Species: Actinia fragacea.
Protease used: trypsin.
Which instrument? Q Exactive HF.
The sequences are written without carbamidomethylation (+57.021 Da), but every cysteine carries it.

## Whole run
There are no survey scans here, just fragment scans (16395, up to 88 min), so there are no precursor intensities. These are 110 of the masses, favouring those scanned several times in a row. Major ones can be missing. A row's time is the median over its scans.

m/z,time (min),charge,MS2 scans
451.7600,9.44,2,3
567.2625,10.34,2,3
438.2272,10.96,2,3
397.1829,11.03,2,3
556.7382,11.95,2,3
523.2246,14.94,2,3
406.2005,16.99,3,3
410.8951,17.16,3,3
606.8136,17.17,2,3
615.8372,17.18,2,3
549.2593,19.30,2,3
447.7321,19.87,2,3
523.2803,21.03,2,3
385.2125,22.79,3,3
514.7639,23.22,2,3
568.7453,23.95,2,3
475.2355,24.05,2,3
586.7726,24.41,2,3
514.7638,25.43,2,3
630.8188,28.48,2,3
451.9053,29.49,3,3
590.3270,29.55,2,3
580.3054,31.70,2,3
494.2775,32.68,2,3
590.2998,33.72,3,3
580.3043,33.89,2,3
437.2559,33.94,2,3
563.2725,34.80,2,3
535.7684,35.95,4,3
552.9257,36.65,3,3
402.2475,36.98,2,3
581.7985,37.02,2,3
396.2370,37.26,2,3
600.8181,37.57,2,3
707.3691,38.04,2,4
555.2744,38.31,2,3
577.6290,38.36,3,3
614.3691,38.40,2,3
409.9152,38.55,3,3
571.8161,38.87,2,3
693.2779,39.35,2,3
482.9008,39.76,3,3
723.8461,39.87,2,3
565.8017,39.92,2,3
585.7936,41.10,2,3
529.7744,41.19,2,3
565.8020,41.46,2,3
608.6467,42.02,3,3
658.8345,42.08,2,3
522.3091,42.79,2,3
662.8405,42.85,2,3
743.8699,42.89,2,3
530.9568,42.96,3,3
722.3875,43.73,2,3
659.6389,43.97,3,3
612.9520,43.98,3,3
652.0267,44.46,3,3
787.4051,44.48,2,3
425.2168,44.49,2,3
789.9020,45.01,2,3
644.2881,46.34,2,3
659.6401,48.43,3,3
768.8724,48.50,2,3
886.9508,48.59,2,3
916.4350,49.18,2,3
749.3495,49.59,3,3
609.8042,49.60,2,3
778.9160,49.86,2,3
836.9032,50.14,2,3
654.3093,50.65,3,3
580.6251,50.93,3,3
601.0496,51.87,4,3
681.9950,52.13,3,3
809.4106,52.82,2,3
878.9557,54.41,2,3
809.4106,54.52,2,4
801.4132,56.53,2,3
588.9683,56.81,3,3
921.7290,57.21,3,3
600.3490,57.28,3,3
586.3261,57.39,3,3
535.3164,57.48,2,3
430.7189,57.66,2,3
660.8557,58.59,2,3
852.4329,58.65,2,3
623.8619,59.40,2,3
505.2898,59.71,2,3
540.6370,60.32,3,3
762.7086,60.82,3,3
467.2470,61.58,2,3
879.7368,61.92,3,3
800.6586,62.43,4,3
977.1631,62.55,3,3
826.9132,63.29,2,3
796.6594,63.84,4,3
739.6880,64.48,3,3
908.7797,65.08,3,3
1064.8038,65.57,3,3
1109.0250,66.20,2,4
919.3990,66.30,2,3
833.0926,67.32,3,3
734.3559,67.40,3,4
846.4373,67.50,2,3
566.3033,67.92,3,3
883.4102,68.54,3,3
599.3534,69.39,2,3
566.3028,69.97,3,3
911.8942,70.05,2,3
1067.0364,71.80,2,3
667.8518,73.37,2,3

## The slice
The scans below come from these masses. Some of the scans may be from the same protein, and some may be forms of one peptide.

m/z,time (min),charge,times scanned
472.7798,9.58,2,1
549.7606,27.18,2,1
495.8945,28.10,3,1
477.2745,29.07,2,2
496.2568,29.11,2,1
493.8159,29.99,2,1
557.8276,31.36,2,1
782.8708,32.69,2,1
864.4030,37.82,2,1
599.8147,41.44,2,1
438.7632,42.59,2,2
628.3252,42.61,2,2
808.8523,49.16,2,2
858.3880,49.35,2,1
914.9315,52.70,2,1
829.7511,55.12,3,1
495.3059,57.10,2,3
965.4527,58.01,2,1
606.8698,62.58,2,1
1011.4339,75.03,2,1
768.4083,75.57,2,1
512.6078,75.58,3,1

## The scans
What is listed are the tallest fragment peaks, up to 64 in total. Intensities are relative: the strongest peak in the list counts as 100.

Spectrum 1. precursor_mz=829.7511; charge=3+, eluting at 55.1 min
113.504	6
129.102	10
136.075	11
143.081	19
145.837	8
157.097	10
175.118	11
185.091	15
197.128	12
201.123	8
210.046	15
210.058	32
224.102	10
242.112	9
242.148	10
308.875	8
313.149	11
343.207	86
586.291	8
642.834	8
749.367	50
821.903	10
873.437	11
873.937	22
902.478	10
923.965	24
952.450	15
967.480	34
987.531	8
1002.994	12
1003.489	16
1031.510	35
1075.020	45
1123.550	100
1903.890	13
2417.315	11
Fragment annotation: {"175.118": "y1+", "343.207": "y3+", "586.291": "y5+", "873.437": "y15++", "923.965": "y16++", "967.480": "y17++", "1002.994": "y18++", "1031.510": "y19++", "1075.020": "y20++", "1123.550": "y21++", "749.367": "y21+++", "143.081": "b2+", "242.148": "b3+", "157.097": "int. PS-CO", "185.091": "int. PS", "197.128": "int. VP", "224.102": "int. PSG-H2O", "242.112": "int. PSG", "313.149": "int. PSGA", "136.075": "imm(Y)", "873.937": "y15++ isotope", "1003.489": "y18++ isotope"}
Potential peptides: {"AAVPSGASTGIYEALELRDQDPAR": "90%"}
From: Enolase (LOC116297526, A0A6P8I1G4, Actinia tenebrosa)

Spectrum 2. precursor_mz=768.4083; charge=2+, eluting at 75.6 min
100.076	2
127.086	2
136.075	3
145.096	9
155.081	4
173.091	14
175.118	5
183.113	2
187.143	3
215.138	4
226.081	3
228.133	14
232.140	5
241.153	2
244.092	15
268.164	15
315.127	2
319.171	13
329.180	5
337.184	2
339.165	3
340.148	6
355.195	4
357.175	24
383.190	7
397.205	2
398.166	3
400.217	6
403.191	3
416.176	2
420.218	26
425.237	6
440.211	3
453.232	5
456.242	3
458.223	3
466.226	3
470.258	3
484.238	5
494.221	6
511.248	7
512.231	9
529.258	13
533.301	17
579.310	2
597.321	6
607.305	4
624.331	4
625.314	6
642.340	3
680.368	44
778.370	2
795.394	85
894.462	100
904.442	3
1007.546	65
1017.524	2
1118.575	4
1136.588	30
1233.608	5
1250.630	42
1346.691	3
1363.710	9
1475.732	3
Fragment annotation: {"175.118": "y1+", "232.140": "y2+", "319.171": "y3+", "420.218": "y4+", "533.301": "y5+", "680.368": "y6+", "795.394": "y7+", "894.462": "y8+", "1007.546": "y9+", "1136.588": "y10+", "1250.630": "y11+", "1363.710": "y12+", "173.091": "b2+", "400.217": "b4+", "529.258": "b5+", "642.340": "b6+", "403.191": "y4-NH3+", "778.370": "y7-NH3+", "1118.575": "y10-H2O+", "1233.608": "y11-NH3+", "1346.691": "y12-NH3+", "155.081": "b2-H2O+", "268.164": "b3-H2O+", "383.190": "b4-NH3+", "511.248": "b5-H2O+", "512.231": "b5-NH3+", "624.331": "b6-H2O+", "625.314": "b6-NH3+", "145.096": "a2+", "187.143": "int. TL-CO", "215.138": "int. TL", "226.081": "int. NE-H2O", "228.133": "int. LN", "244.092": "int. NE", "329.180": "int. TLN", "339.165": "int. LNE-H2O", "357.175": "int. LNE", "456.242": "int. NELV", "458.223": "int. TLNE", "470.258": "int. LNEL"}
Potential peptides: {"ATLNELVDFITSGR": "99%"}
From: Serine/threonine protein phosphatase 2A regulatory subunit (LOC116288369, A0A6P8HEK3, Actinia tenebrosa)

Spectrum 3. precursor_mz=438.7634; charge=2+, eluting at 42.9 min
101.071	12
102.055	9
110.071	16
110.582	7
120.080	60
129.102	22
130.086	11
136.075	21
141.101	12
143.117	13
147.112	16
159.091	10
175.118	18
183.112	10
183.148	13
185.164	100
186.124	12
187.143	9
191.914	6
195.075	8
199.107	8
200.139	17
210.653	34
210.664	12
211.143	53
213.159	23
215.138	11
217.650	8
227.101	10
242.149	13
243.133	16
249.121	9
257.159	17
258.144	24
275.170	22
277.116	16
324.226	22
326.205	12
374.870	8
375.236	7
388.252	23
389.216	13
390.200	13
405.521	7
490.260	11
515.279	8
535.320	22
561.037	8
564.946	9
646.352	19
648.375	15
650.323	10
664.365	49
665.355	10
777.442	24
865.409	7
Fragment annotation: {"147.112": "y1+", "275.170": "y2+", "388.252": "y3+", "535.320": "y4+", "664.365": "y5+", "777.442": "y6+", "213.159": "b2+", "129.102": "y1-H2O+", "130.086": "y1-NH3+", "257.159": "y2-H2O+", "258.144": "y2-NH3+", "646.352": "y5-H2O+", "185.164": "a2+", "215.138": "int. LE-CO", "242.149": "int. LQ", "243.133": "int. LE", "249.121": "int. EF-CO", "277.116": "int. EF", "389.216": "int. FLQ", "390.200": "int. LEF", "101.071": "imm(Q)", "102.055": "imm(E)", "120.080": "imm(F)"}
Potential peptides: {"VLEFLQK": "99%"}
From: Collagen alpha-1(XII) chain-like (LOC116300524, A0A6P8ICG7, Actinia tenebrosa)

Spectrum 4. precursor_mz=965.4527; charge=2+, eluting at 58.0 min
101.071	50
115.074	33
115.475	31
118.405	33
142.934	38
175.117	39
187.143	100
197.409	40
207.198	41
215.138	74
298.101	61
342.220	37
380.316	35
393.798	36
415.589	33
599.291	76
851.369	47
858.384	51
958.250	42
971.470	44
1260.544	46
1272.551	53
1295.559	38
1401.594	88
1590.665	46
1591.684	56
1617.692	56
Fragment annotation: {"175.117": "y1+", "599.291": "y5+", "858.384": "y7+", "971.470": "y8+", "1272.551": "y11+", "1401.594": "y12+", "215.138": "b2+", "1591.684": "b15-NH3+", "187.143": "a2+", "101.071": "imm(Q)"}
Potential peptides: {"TIVSQEDGEICVGGYFR": "90%"}
From: Collagen alpha-1(XII) chain-like (LOC116300524, A0A6P8ICG7, Actinia tenebrosa)

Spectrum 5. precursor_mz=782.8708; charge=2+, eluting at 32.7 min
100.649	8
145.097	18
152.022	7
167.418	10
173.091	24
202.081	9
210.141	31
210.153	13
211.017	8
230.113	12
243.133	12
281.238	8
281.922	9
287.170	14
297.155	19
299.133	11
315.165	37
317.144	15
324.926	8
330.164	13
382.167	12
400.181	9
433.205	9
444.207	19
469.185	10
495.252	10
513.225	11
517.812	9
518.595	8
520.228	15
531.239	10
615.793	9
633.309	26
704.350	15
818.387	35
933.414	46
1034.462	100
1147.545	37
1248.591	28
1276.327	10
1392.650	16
Fragment annotation: {"520.228": "y4+", "633.309": "y5+", "704.350": "y6+", "818.387": "y7+", "933.414": "y8+", "1034.462": "y9+", "1147.545": "y10+", "1248.591": "y11+", "1392.650": "y13+", "173.091": "b2+", "230.113": "b3+", "317.144": "b4+", "615.793": "y11-H2O++", "299.133": "b4-H2O+", "400.181": "b5-H2O+", "145.097": "a2+", "330.164": "int. LTD", "444.207": "int. LTDN"}
Potential peptides: {"TAGSTLTDNALNCAR": "99%"}
From: Collagen alpha-1(XII) chain-like (LOC116300524, A0A6P8ICG7, Actinia tenebrosa)

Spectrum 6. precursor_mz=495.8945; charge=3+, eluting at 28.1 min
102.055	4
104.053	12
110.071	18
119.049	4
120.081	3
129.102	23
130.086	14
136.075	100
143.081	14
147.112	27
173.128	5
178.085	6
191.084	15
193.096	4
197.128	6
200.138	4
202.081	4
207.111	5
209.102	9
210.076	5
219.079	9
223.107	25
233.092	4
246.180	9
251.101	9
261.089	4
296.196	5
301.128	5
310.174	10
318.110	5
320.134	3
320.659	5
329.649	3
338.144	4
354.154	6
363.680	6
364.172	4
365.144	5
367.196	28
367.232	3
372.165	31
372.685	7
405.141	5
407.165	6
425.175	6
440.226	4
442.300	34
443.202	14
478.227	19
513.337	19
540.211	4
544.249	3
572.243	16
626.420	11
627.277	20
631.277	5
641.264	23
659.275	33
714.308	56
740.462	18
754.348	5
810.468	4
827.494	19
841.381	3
Fragment annotation: {"147.112": "y1+", "310.174": "y2+", "367.196": "y3+", "627.277": "y5+", "714.308": "y6+", "372.165": "b3+", "443.202": "b4+", "572.243": "b5+", "659.275": "b6+", "129.102": "y1-H2O+", "130.086": "y1-NH3+", "478.227": "y4-H2O+", "354.154": "b3-H2O+", "641.264": "b6-H2O+", "754.348": "b7-H2O+", "841.381": "b8-H2O+", "207.111": "a2+", "544.249": "a5+", "631.277": "a6+", "191.084": "int. SM-CO", "209.102": "int. HA", "219.079": "int. SM", "233.092": "int. ME-CO", "261.089": "int. ME", "301.128": "int. YH", "318.110": "int. MEG", "320.134": "int. HAE-H2O", "338.144": "int. HAE", "405.141": "int. SMEG", "425.175": "int. HAES", "102.055": "imm(E)", "104.053": "imm(M)", "110.071": "imm(H)", "136.075": "imm(Y)"}
Potential peptides: {"AYHAESISMEGYK": "99%"}
From: Cysteine and glycine-rich protein 1-like (LOC116306377, A0A6P8IYN5, Actinia tenebrosa)

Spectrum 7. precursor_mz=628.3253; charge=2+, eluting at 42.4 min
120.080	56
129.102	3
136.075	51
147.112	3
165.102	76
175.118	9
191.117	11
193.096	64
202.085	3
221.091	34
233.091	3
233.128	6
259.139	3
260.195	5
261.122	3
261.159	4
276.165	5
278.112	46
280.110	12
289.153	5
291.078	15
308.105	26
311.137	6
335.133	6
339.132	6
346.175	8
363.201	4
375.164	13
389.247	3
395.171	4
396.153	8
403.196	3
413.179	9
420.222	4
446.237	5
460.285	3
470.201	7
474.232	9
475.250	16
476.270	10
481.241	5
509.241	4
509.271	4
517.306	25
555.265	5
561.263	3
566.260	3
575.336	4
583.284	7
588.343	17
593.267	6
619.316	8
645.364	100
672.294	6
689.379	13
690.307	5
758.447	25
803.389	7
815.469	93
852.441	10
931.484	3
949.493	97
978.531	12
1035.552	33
Fragment annotation: {"175.118": "y1+", "276.165": "y2+", "389.247": "y3+", "460.285": "y4+", "517.306": "y5+", "588.343": "y6+", "645.364": "y7+", "758.447": "y8+", "815.469": "y9+", "978.531": "y10+", "1035.552": "y11+", "221.091": "b2+", "278.112": "b3+", "259.139": "y2-NH3+", "509.271": "y11-H2O++", "593.267": "b6-H2O+", "193.096": "a2+", "619.316": "precursor-H2O++", "136.075": "imm(Y)"}
Potential peptides: {"GYGYGLGAGALTR": "99%"}
From: Cysteine and glycine-rich protein 1-like (LOC116306377, A0A6P8IYN5, Actinia tenebrosa)

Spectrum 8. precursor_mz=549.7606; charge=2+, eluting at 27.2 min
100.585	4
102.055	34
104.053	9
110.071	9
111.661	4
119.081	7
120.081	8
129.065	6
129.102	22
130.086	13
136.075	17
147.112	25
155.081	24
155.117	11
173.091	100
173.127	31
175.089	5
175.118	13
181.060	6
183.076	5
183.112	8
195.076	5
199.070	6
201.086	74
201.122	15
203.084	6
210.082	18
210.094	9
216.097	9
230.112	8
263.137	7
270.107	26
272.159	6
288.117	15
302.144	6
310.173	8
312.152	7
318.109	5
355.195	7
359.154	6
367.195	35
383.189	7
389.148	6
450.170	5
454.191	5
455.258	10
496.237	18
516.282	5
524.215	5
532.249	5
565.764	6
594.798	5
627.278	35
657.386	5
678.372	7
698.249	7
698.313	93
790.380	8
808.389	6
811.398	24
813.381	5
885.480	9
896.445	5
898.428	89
Fragment annotation: {"147.112": "y1+", "310.173": "y2+", "367.195": "y3+", "496.237": "y4+", "627.278": "y5+", "698.313": "y6+", "811.398": "y7+", "898.428": "y8+", "201.086": "b2+", "288.117": "b3+", "129.102": "y1-H2O+", "130.086": "y1-NH3+", "183.076": "b2-H2O+", "270.107": "b3-H2O+", "383.189": "b4-H2O+", "173.091": "a2+", "173.127": "int. SI-CO", "175.089": "int. AM-CO", "183.112": "int. SI-H2O", "201.122": "int. SI", "203.084": "int. AM", "272.159": "int. SIA", "318.109": "int. MEG", "389.148": "int. AMEG", "102.055": "imm(E)", "104.053": "imm(M)", "136.075": "imm(Y)"}
Potential peptides: {"AESIAMEGYK": "99%"}
From: Cysteine and glycine-rich protein 1-like (LOC116306377, A0A6P8IYN5, Actinia tenebrosa)

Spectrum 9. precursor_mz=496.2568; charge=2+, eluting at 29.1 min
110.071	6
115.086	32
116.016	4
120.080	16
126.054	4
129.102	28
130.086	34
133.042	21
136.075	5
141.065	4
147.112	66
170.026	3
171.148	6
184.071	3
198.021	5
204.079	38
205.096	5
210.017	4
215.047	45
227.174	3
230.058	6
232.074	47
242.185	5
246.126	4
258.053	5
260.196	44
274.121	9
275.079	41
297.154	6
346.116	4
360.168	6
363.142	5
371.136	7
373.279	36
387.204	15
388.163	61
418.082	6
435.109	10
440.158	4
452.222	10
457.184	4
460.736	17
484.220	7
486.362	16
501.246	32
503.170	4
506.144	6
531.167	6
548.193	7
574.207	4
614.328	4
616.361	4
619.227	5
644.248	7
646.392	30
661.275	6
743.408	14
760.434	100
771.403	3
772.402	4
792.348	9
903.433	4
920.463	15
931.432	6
Fragment annotation: {"147.112": "y1+", "260.196": "y2+", "373.279": "y3+", "486.362": "y4+", "646.392": "y5+", "760.434": "y6+", "920.463": "y7+", "460.736": "y7++", "232.074": "b2+", "346.116": "b3+", "506.144": "b4+", "619.227": "b5+", "129.102": "y1-H2O+", "130.086": "y1-NH3+", "242.185": "y2-H2O+", "743.408": "y6-NH3+", "903.433": "y7-NH3+", "452.222": "y7-NH3++", "204.079": "a2+", "227.174": "int. LL", "246.126": "int. CL-CO", "274.121": "int. CL", "275.079": "int. CN", "387.204": "int. CLL", "388.163": "int. NCL", "435.109": "int. CNC", "501.246": "int. NCLL", "548.193": "int. CNCL", "133.042": "imm(C(cam))"}
Potential peptides: {"ACNCLLLK": "99%"}
From: Enolase (LOC116297526, A0A6P8I1G4, Actinia tenebrosa)

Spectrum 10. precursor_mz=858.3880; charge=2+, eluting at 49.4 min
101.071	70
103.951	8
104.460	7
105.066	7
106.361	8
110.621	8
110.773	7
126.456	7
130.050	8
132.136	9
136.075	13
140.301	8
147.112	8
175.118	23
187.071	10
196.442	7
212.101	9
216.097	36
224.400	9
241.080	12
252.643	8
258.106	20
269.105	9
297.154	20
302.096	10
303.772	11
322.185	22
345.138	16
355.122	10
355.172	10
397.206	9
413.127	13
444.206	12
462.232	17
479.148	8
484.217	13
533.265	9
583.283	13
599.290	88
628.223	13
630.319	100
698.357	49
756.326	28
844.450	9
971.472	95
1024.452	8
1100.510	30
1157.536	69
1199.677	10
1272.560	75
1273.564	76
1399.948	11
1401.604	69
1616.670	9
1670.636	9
Against scan 4, the neutral mass is about 214.13 Da lighter. Shared peaks include scan 4's y1+, y5+, y8+, y11+ and y12+.
Fragment annotation: {"175.118": "y1+", "322.185": "y2+", "599.290": "y5+", "698.357": "y6+", "971.472": "y8+", "1100.510": "y9+", "1157.536": "y10+", "1272.560": "y11+", "1401.604": "y12+", "444.206": "b4+", "756.326": "y13-H2O++", "297.154": "b3-H2O+", "187.071": "int. GE", "216.097": "int. SQ", "258.106": "int. QE", "302.096": "int. EDG", "345.138": "int. SQE", "101.071": "imm(Q)", "136.075": "imm(Y)", "1273.564": "y11+ isotope"}
Potential peptides: {"VSQEDGEICVGGYFR": "99%"}
From: Collagen alpha-1(XII) chain-like (LOC116300524, A0A6P8ICG7, Actinia tenebrosa)

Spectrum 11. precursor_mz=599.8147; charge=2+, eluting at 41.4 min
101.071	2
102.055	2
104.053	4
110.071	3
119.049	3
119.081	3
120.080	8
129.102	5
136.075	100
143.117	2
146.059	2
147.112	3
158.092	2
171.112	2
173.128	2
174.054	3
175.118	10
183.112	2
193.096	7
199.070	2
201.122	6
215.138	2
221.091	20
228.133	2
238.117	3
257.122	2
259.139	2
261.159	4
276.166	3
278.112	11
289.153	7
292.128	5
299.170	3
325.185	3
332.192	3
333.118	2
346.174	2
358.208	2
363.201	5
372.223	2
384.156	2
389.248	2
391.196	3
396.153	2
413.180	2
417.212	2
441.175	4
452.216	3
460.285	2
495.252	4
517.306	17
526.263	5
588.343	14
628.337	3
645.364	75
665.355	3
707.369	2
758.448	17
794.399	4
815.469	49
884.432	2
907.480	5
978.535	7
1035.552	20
Against scan 7, this peptide measures about 57.02 Da lighter. The peaks in common include that scan's y4+, y5+, y6+, y7+, y8+, y9+, y10+ and y11+. Shifted by that mass: that scan's b3+ to 221.091 (b2+ here).
Fragment annotation: {"175.118": "y1+", "276.166": "y2+", "389.248": "y3+", "460.285": "y4+", "517.306": "y5+", "588.343": "y6+", "645.364": "y7+", "758.448": "y8+", "815.469": "y9+", "978.535": "y10+", "1035.552": "y11+", "221.091": "b2+", "384.156": "b3+", "441.175": "b4+", "158.092": "y1-NH3+", "259.139": "y2-NH3+", "372.223": "y3-NH3+", "628.337": "y7-NH3+", "193.096": "a2+", "413.180": "a4+", "143.117": "int. GL-CO", "171.112": "int. GL", "215.138": "int. LT", "228.133": "int. GLG", "257.122": "int. GAGA", "278.112": "int. GYG", "299.170": "int. GLGA", "391.196": "int. GYGL", "136.075": "imm(Y)"}
Potential peptides: {"YGYGLGAGALTR": "99%"}
From: Cysteine and glycine-rich protein 1-like (LOC116306377, A0A6P8IYN5, Actinia tenebrosa)

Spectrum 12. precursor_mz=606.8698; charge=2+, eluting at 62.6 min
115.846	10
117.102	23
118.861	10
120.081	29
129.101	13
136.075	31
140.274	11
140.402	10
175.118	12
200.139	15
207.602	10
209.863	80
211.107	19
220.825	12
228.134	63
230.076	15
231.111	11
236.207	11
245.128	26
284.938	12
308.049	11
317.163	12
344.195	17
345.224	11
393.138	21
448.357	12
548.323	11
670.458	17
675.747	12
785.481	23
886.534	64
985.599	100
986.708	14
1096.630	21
Fragment annotation: {"175.118": "y1+", "345.224": "y3+", "670.458": "y6+", "785.481": "y7+", "886.534": "y8+", "985.599": "y9+", "228.134": "b2+", "1096.630": "y10-NH3+", "548.323": "y10-H2O++", "211.107": "b2-NH3+", "200.139": "a2+"}
Potential peptides: {"VQVTDLVLGIR": "99%"}
From: Uncharacterized protein LOC116305325 (LOC116305325, A0A6P8IVQ3, Actinia tenebrosa)

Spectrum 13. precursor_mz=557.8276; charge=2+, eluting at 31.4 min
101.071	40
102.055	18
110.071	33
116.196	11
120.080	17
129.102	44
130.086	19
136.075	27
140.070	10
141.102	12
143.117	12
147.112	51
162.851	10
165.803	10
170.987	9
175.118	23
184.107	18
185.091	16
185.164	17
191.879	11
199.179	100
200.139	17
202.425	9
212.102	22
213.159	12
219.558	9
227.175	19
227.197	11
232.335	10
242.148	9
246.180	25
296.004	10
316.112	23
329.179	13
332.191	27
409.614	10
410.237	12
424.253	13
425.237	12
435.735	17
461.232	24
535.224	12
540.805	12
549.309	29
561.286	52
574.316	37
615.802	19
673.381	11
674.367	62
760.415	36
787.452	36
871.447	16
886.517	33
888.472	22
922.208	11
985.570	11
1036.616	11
Fragment annotation: {"147.112": "y1+", "332.191": "y3+", "461.232": "y4+", "574.316": "y5+", "673.381": "y6+", "760.415": "y7+", "888.472": "y8+", "227.175": "b2+", "129.102": "y1-H2O+", "130.086": "y1-NH3+", "871.447": "y8-NH3+", "435.735": "y8-H2O++", "424.253": "b4-H2O+", "425.237": "b4-NH3+", "199.179": "a2+", "549.309": "precursor-NH3++", "329.179": "int. IQS", "101.071": "imm(Q)", "102.055": "imm(E)"}
Potential peptides: {"IIQSVLEANK": "99%"}
From: aldehyde dehydrogenase (NAD(+)) (LOC116299278, A0A6P8I715, Actinia tenebrosa)

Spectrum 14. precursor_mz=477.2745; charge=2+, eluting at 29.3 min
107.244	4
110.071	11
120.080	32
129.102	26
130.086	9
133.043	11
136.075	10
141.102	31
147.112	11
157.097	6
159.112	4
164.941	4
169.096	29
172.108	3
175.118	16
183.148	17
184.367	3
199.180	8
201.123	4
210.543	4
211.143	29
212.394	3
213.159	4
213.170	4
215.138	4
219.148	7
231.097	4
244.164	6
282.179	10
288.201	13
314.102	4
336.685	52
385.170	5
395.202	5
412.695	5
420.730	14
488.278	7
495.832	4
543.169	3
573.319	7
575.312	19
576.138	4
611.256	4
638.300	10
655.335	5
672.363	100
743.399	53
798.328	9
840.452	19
Fragment annotation: {"175.118": "y1+", "288.201": "y2+", "488.278": "y4+", "575.312": "y5+", "672.363": "y6+", "336.685": "y6++", "743.399": "y7+", "840.452": "y8+", "420.730": "y8++", "211.143": "b2+", "282.179": "b3+", "655.335": "y6-NH3+", "183.148": "a2+", "141.102": "int. PA-CO", "169.096": "int. PA", "385.170": "int. PSAE"}
Potential peptides: {"LPAPSAELR": "99%"}
From: Collagen alpha-1(XII) chain-like (LOC116300524, A0A6P8ICG7, Actinia tenebrosa)

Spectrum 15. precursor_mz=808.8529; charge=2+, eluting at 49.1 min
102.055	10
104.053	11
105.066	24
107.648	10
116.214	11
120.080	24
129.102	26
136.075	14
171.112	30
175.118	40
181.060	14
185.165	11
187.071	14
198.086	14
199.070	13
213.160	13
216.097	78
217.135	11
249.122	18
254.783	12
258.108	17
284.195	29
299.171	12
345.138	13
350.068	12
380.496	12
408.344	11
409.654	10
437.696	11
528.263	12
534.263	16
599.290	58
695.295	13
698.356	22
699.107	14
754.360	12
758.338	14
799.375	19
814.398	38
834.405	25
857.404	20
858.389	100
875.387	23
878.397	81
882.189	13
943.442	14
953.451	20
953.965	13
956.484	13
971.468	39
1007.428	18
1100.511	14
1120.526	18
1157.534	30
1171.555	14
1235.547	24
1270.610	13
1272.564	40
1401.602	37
Relative to scan 10, the neutral mass is about 99.07 Da lighter. The peaks in common include scan 10's y1+, y5+, y6+, y8+, y9+, y10+, y11+ and y12+. Shifted by that mass: that scan's b4+ to 345.138 (b3+ here).
Fragment annotation: {"175.118": "y1+", "599.290": "y5+", "698.356": "y6+", "858.389": "y7+", "971.468": "y8+", "1100.511": "y9+", "1157.534": "y10+", "1272.564": "y11+", "1401.602": "y12+", "216.097": "b2+", "345.138": "b3+", "198.086": "b2-H2O+", "199.070": "b2-NH3+", "187.071": "int. GE", "258.108": "int. QE", "102.055": "imm(E)", "120.080": "imm(F)", "136.075": "imm(Y)"}
Potential peptides: {"SQEDGEICVGGYFR": "99%"}
From: Collagen alpha-1(XII) chain-like (LOC116300524, A0A6P8ICG7, Actinia tenebrosa)

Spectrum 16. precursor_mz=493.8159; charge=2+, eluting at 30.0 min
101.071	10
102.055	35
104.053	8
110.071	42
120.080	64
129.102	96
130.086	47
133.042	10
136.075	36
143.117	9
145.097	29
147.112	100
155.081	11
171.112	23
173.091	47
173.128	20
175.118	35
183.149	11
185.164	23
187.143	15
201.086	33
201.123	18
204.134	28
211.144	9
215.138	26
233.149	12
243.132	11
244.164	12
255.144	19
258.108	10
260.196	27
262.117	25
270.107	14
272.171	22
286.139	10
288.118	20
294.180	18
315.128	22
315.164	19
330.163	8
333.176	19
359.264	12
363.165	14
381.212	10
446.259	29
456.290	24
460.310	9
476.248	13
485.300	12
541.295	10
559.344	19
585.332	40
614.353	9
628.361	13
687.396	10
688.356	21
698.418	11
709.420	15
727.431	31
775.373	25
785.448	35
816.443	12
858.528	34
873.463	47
Fragment annotation: {"147.112": "y1+", "260.196": "y2+", "359.264": "y3+", "460.310": "y4+", "858.528": "y8+", "628.361": "b6+", "727.431": "b7+", "129.102": "y1-H2O+", "130.086": "y1-NH3+", "709.420": "b7-H2O+", "485.300": "precursor-NH3++"}
Potential peptides: {"KGDILTVIK": "99%"}
From: Crk-like protein isoform X1 (LOC116308624, A0A6P8J5J2, Actinia tenebrosa)

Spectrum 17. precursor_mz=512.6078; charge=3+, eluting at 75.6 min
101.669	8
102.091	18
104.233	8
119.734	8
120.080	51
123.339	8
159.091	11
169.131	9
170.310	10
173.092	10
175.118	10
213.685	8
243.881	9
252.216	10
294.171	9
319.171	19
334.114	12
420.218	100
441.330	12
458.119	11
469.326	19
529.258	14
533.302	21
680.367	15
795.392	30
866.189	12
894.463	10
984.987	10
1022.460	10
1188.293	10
The same neutral mass as scan 2, at another charge and at about the same time. The peaks in common include that scan's b5+, y1+, y3+, y4+, y5+, y6+, y7+ and y8+.
Fragment annotation: {"175.118": "y1+", "319.171": "y3+", "420.218": "y4+", "533.302": "y5+", "680.367": "y6+", "795.392": "y7+", "894.463": "y8+", "173.092": "b2+", "529.258": "b5+", "120.080": "imm(F)"}
Potential peptides: {"ATLNELVDFITSGR": "99%"}
From: Serine/threonine protein phosphatase 2A regulatory subunit (LOC116288369, A0A6P8HEK3, Actinia tenebrosa)

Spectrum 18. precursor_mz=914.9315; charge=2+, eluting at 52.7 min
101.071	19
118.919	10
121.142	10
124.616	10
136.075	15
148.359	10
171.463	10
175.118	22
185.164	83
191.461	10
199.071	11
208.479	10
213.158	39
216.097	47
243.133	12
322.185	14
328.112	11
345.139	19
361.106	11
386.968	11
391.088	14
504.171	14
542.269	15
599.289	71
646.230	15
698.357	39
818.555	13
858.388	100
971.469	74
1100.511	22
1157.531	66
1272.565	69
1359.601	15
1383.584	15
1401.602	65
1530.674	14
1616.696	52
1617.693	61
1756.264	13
Relative to scan 4, the neutral mass is about 101.04 Da lighter. The peaks in common include scan 4's y1+, y5+, y11+ and y12+.
Fragment annotation: {"175.118": "y1+", "322.185": "y2+", "542.269": "y4+", "599.289": "y5+", "698.357": "y6+", "1100.511": "y9+", "1157.531": "y10+", "1272.565": "y11+", "1401.602": "y12+", "1616.696": "y14+", "213.158": "b2+", "858.388": "b8+", "971.469": "b9+", "1383.584": "y12-H2O+", "185.164": "a2+", "216.097": "int. SQ", "243.133": "int. EI", "345.139": "int. SQE", "101.071": "imm(Q)", "136.075": "imm(Y)", "1617.693": "y14+ isotope"}
Potential peptides: {"IVSQEDGEICVGGYFR": "99%"}
From: Collagen alpha-1(XII) chain-like (LOC116300524, A0A6P8ICG7, Actinia tenebrosa)

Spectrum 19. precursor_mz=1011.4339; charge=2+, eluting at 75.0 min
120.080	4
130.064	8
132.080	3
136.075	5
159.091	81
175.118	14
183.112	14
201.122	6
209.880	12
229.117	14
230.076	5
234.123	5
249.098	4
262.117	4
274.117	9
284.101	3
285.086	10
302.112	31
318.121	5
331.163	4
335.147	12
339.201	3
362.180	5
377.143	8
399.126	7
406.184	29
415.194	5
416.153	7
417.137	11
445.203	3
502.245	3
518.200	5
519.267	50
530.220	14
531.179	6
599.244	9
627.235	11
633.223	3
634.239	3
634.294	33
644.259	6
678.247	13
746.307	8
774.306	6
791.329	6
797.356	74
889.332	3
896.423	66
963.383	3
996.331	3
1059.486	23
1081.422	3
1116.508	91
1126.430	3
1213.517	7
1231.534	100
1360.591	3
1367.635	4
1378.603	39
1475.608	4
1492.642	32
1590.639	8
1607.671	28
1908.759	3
Fragment annotation: {"175.118": "y1+", "335.147": "y2+", "406.184": "y3+", "519.267": "y4+", "634.294": "y5+", "797.356": "y6+", "896.423": "y7+", "1059.486": "y8+", "1116.508": "y9+", "1231.534": "y10+", "1378.603": "y11+", "1492.642": "y12+", "1607.671": "y13+", "1908.759": "y15+", "229.117": "b2+", "415.194": "b3+", "530.220": "b4+", "644.259": "b5+", "791.329": "b6+", "963.383": "b8+", "318.121": "y2-NH3+", "502.245": "y4-NH3+", "1213.517": "y10-H2O+", "1360.591": "y11-H2O+", "1475.608": "y12-NH3+", "1590.639": "y13-NH3+", "627.235": "b5-NH3+", "774.306": "b6-NH3+", "889.332": "b7-NH3+", "201.122": "a2+", "230.076": "int. DN", "234.123": "int. NF-CO", "262.117": "int. NF", "274.117": "int. DW-CO", "302.112": "int. DW", "377.143": "int. DNF", "416.153": "int. WDN", "417.137": "int. DWD", "531.179": "int. DWDN", "120.080": "imm(F)", "136.075": "imm(Y)", "159.091": "imm(W)"}
Potential peptides: {"IDWDNFDGYVYDLACR": "99%"}
From: Collagen alpha-1(XII) chain-like (LOC116300524, A0A6P8ICG7, Actinia tenebrosa)

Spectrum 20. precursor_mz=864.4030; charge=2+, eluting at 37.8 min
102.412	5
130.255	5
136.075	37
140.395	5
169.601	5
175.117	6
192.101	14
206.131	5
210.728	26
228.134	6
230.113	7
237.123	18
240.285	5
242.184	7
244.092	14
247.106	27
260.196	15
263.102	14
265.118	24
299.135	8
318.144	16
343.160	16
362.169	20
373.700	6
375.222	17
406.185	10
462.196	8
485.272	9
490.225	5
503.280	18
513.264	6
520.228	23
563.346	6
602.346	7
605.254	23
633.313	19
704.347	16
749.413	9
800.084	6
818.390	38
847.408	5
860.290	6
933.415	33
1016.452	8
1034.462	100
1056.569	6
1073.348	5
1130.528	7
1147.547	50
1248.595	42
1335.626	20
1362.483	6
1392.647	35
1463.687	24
Against scan 5, this peptide measures about 163.06 Da heavier. Shared peaks include scan 5's y5+, y6+, y7+, y8+, y9+, y10+, y11+ and y13+.
Fragment annotation: {"175.117": "y1+", "406.185": "y3+", "520.228": "y4+", "633.313": "y5+", "704.347": "y6+", "818.390": "y7+", "933.415": "y8+", "1034.462": "y9+", "1147.547": "y10+", "1248.595": "y11+", "1335.626": "y12+", "1392.647": "y13+", "1463.687": "y14+", "265.118": "b2+", "1016.452": "y9-H2O+", "1130.528": "y10-NH3+", "247.106": "b2-H2O+", "318.144": "b3-H2O+", "462.196": "b5-H2O+", "237.123": "a2+", "228.134": "int. LN", "230.113": "int. TAG", "136.075": "imm(Y)"}
Potential peptides: {"YTAGSTLTDNALNCAR": "99%"}
From: Collagen alpha-1(XII) chain-like (LOC116300524, A0A6P8ICG7, Actinia tenebrosa)

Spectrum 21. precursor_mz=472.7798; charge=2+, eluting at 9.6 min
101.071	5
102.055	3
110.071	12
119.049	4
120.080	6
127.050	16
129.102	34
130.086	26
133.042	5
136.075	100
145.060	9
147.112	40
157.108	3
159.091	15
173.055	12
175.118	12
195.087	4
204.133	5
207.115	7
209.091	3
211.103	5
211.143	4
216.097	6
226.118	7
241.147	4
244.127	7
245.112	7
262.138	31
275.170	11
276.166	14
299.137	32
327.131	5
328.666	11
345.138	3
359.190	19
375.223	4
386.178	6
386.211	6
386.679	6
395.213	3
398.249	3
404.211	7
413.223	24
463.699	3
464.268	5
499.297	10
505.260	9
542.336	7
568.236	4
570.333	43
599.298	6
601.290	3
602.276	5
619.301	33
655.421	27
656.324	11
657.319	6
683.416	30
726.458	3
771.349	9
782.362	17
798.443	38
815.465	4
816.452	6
Fragment annotation: {"147.112": "y1+", "262.138": "y2+", "375.223": "y3+", "398.249": "b3+", "499.297": "b4+", "570.333": "b5+", "683.416": "b6+", "798.443": "b7+", "129.102": "y1-H2O+", "130.086": "y1-NH3+", "244.127": "y2-H2O+", "245.112": "y2-NH3+", "386.211": "y7-NH3++", "241.147": "b4-H2O++", "542.336": "a5+", "655.421": "a6+", "464.268": "precursor-NH3++", "101.071": "imm(Q)"}
Potential peptides: {"RIQTAIDK": "99%"}
From: Enolase (LOC116297526, A0A6P8I1G4, Actinia tenebrosa)

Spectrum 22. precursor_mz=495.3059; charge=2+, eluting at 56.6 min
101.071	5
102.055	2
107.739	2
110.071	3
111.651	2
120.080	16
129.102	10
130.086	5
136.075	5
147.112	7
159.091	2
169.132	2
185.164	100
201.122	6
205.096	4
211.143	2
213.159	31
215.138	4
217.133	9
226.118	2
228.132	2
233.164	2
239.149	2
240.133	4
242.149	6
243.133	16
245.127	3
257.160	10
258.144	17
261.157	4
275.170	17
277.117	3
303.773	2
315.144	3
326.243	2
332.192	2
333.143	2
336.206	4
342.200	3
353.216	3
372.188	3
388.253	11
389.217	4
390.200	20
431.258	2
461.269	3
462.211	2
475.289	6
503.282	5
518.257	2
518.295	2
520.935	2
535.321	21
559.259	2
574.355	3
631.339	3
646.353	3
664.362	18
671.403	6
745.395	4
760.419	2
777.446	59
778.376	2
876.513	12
Against scan 3, this peptide measures about 113.09 Da heavier. The peaks in common include scan 3's y1+, y2+, y3+, y4+, y5+ and y6+. Shifted by that mass: that scan's b2+ to 326.243 (b3+ here).
Fragment annotation: {"147.112": "y1+", "275.170": "y2+", "388.253": "y3+", "535.321": "y4+", "664.362": "y5+", "777.446": "y6+", "876.513": "y7+", "213.159": "b2+", "326.243": "b3+", "129.102": "y1-H2O+", "130.086": "y1-NH3+", "257.160": "y2-H2O+", "258.144": "y2-NH3+", "518.295": "y4-NH3+", "646.353": "y5-H2O+", "760.419": "y6-NH3+", "185.164": "a2+", "215.138": "int. LE-CO", "233.164": "int. FL-CO", "242.149": "int. LQ", "243.133": "int. LE", "261.157": "int. FL", "277.117": "int. EF", "342.200": "int. VLE", "372.188": "int. LEF-H2O", "389.217": "int. FLQ", "390.200": "int. LEF", "503.282": "int. LEFL", "518.257": "int. EFLQ", "101.071": "imm(Q)", "102.055": "imm(E)", "120.080": "imm(F)"}
Potential peptides: {"LVLEFLQK": "99%"}
From: Collagen alpha-1(XII) chain-like (LOC116300524, A0A6P8ICG7, Actinia tenebrosa)

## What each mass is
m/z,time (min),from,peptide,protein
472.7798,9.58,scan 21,RIQTAIDK,Enolase (A0A6P8I1G4)
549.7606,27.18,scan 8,AESIAMEGYK,Cysteine and glycine-rich protein 1-like (A0A6P8IYN5)
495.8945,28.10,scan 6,AYHAESISMEGYK,Cysteine and glycine-rich protein 1-like (A0A6P8IYN5)
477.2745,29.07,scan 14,LPAPSAELR,Collagen alpha-1(XII) chain-like (A0A6P8ICG7)
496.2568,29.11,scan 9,ACNCLLLK,Enolase (A0A6P8I1G4)
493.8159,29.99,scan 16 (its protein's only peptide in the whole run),KGDILTVIK,Crk-like protein isoform X1 (A0A6P8J5J2) (rests on one peptide)
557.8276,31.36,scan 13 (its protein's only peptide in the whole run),IIQSVLEANK,aldehyde dehydrogenase (NAD(+)) (A0A6P8I715) (rests on one peptide)
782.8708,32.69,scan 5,TAGSTLTDNALNCAR,Collagen alpha-1(XII) chain-like (A0A6P8ICG7)
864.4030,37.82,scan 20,YTAGSTLTDNALNCAR,Collagen alpha-1(XII) chain-like (A0A6P8ICG7)
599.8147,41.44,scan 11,YGYGLGAGALTR,Cysteine and glycine-rich protein 1-like (A0A6P8IYN5)
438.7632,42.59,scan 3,VLEFLQK,Collagen alpha-1(XII) chain-like (A0A6P8ICG7)
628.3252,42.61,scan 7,GYGYGLGAGALTR,Cysteine and glycine-rich protein 1-like (A0A6P8IYN5)
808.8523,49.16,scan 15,SQEDGEICVGGYFR,Collagen alpha-1(XII) chain-like (A0A6P8ICG7)
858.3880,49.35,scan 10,VSQEDGEICVGGYFR,Collagen alpha-1(XII) chain-like (A0A6P8ICG7)
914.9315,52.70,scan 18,IVSQEDGEICVGGYFR,Collagen alpha-1(XII) chain-like (A0A6P8ICG7)
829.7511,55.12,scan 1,AAVPSGASTGIYEALELRDQDPAR,Enolase (A0A6P8I1G4)
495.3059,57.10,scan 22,LVLEFLQK,Collagen alpha-1(XII) chain-like (A0A6P8ICG7)
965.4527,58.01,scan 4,TIVSQEDGEICVGGYFR,Collagen alpha-1(XII) chain-like (A0A6P8ICG7)
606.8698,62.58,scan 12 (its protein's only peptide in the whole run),VQVTDLVLGIR,Uncharacterized protein LOC116305325 (A0A6P8IVQ3) (rests on one peptide)
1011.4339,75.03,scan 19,IDWDNFDGYVYDLACR,Collagen alpha-1(XII) chain-like (A0A6P8ICG7)
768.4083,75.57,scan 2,ATLNELVDFITSGR,Serine/threonine protein phosphatase 2A regulatory subunit (A0A6P8HEK3)
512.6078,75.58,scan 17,ATLNELVDFITSGR,Serine/threonine protein phosphatase 2A regulatory subunit (A0A6P8HEK3)

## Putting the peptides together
- Scans 1, 9 and 21: 3 peptides of Enolase (LOC116297526, A0A6P8I1G4, Actinia tenebrosa). These scans cover residues 79-102, 374-381 and 383-390 of its 480 residues.
- Scans 3, 4, 5, 10, 14, 15, 18, 19, 20 and 22: 10 peptides of Collagen alpha-1(XII) chain-like (LOC116300524, A0A6P8ICG7, Actinia tenebrosa). These scans cover residues 60-75, 127-143, 195-202, 251-266 and 297-305 of its 362 residues.
- Scans 6, 7, 8 and 11: 4 peptides of Cysteine and glycine-rich protein 1-like (LOC116306377, A0A6P8IYN5, Actinia tenebrosa). These scans cover residues 26-35, 76-88 and 156-168 of its 223 residues.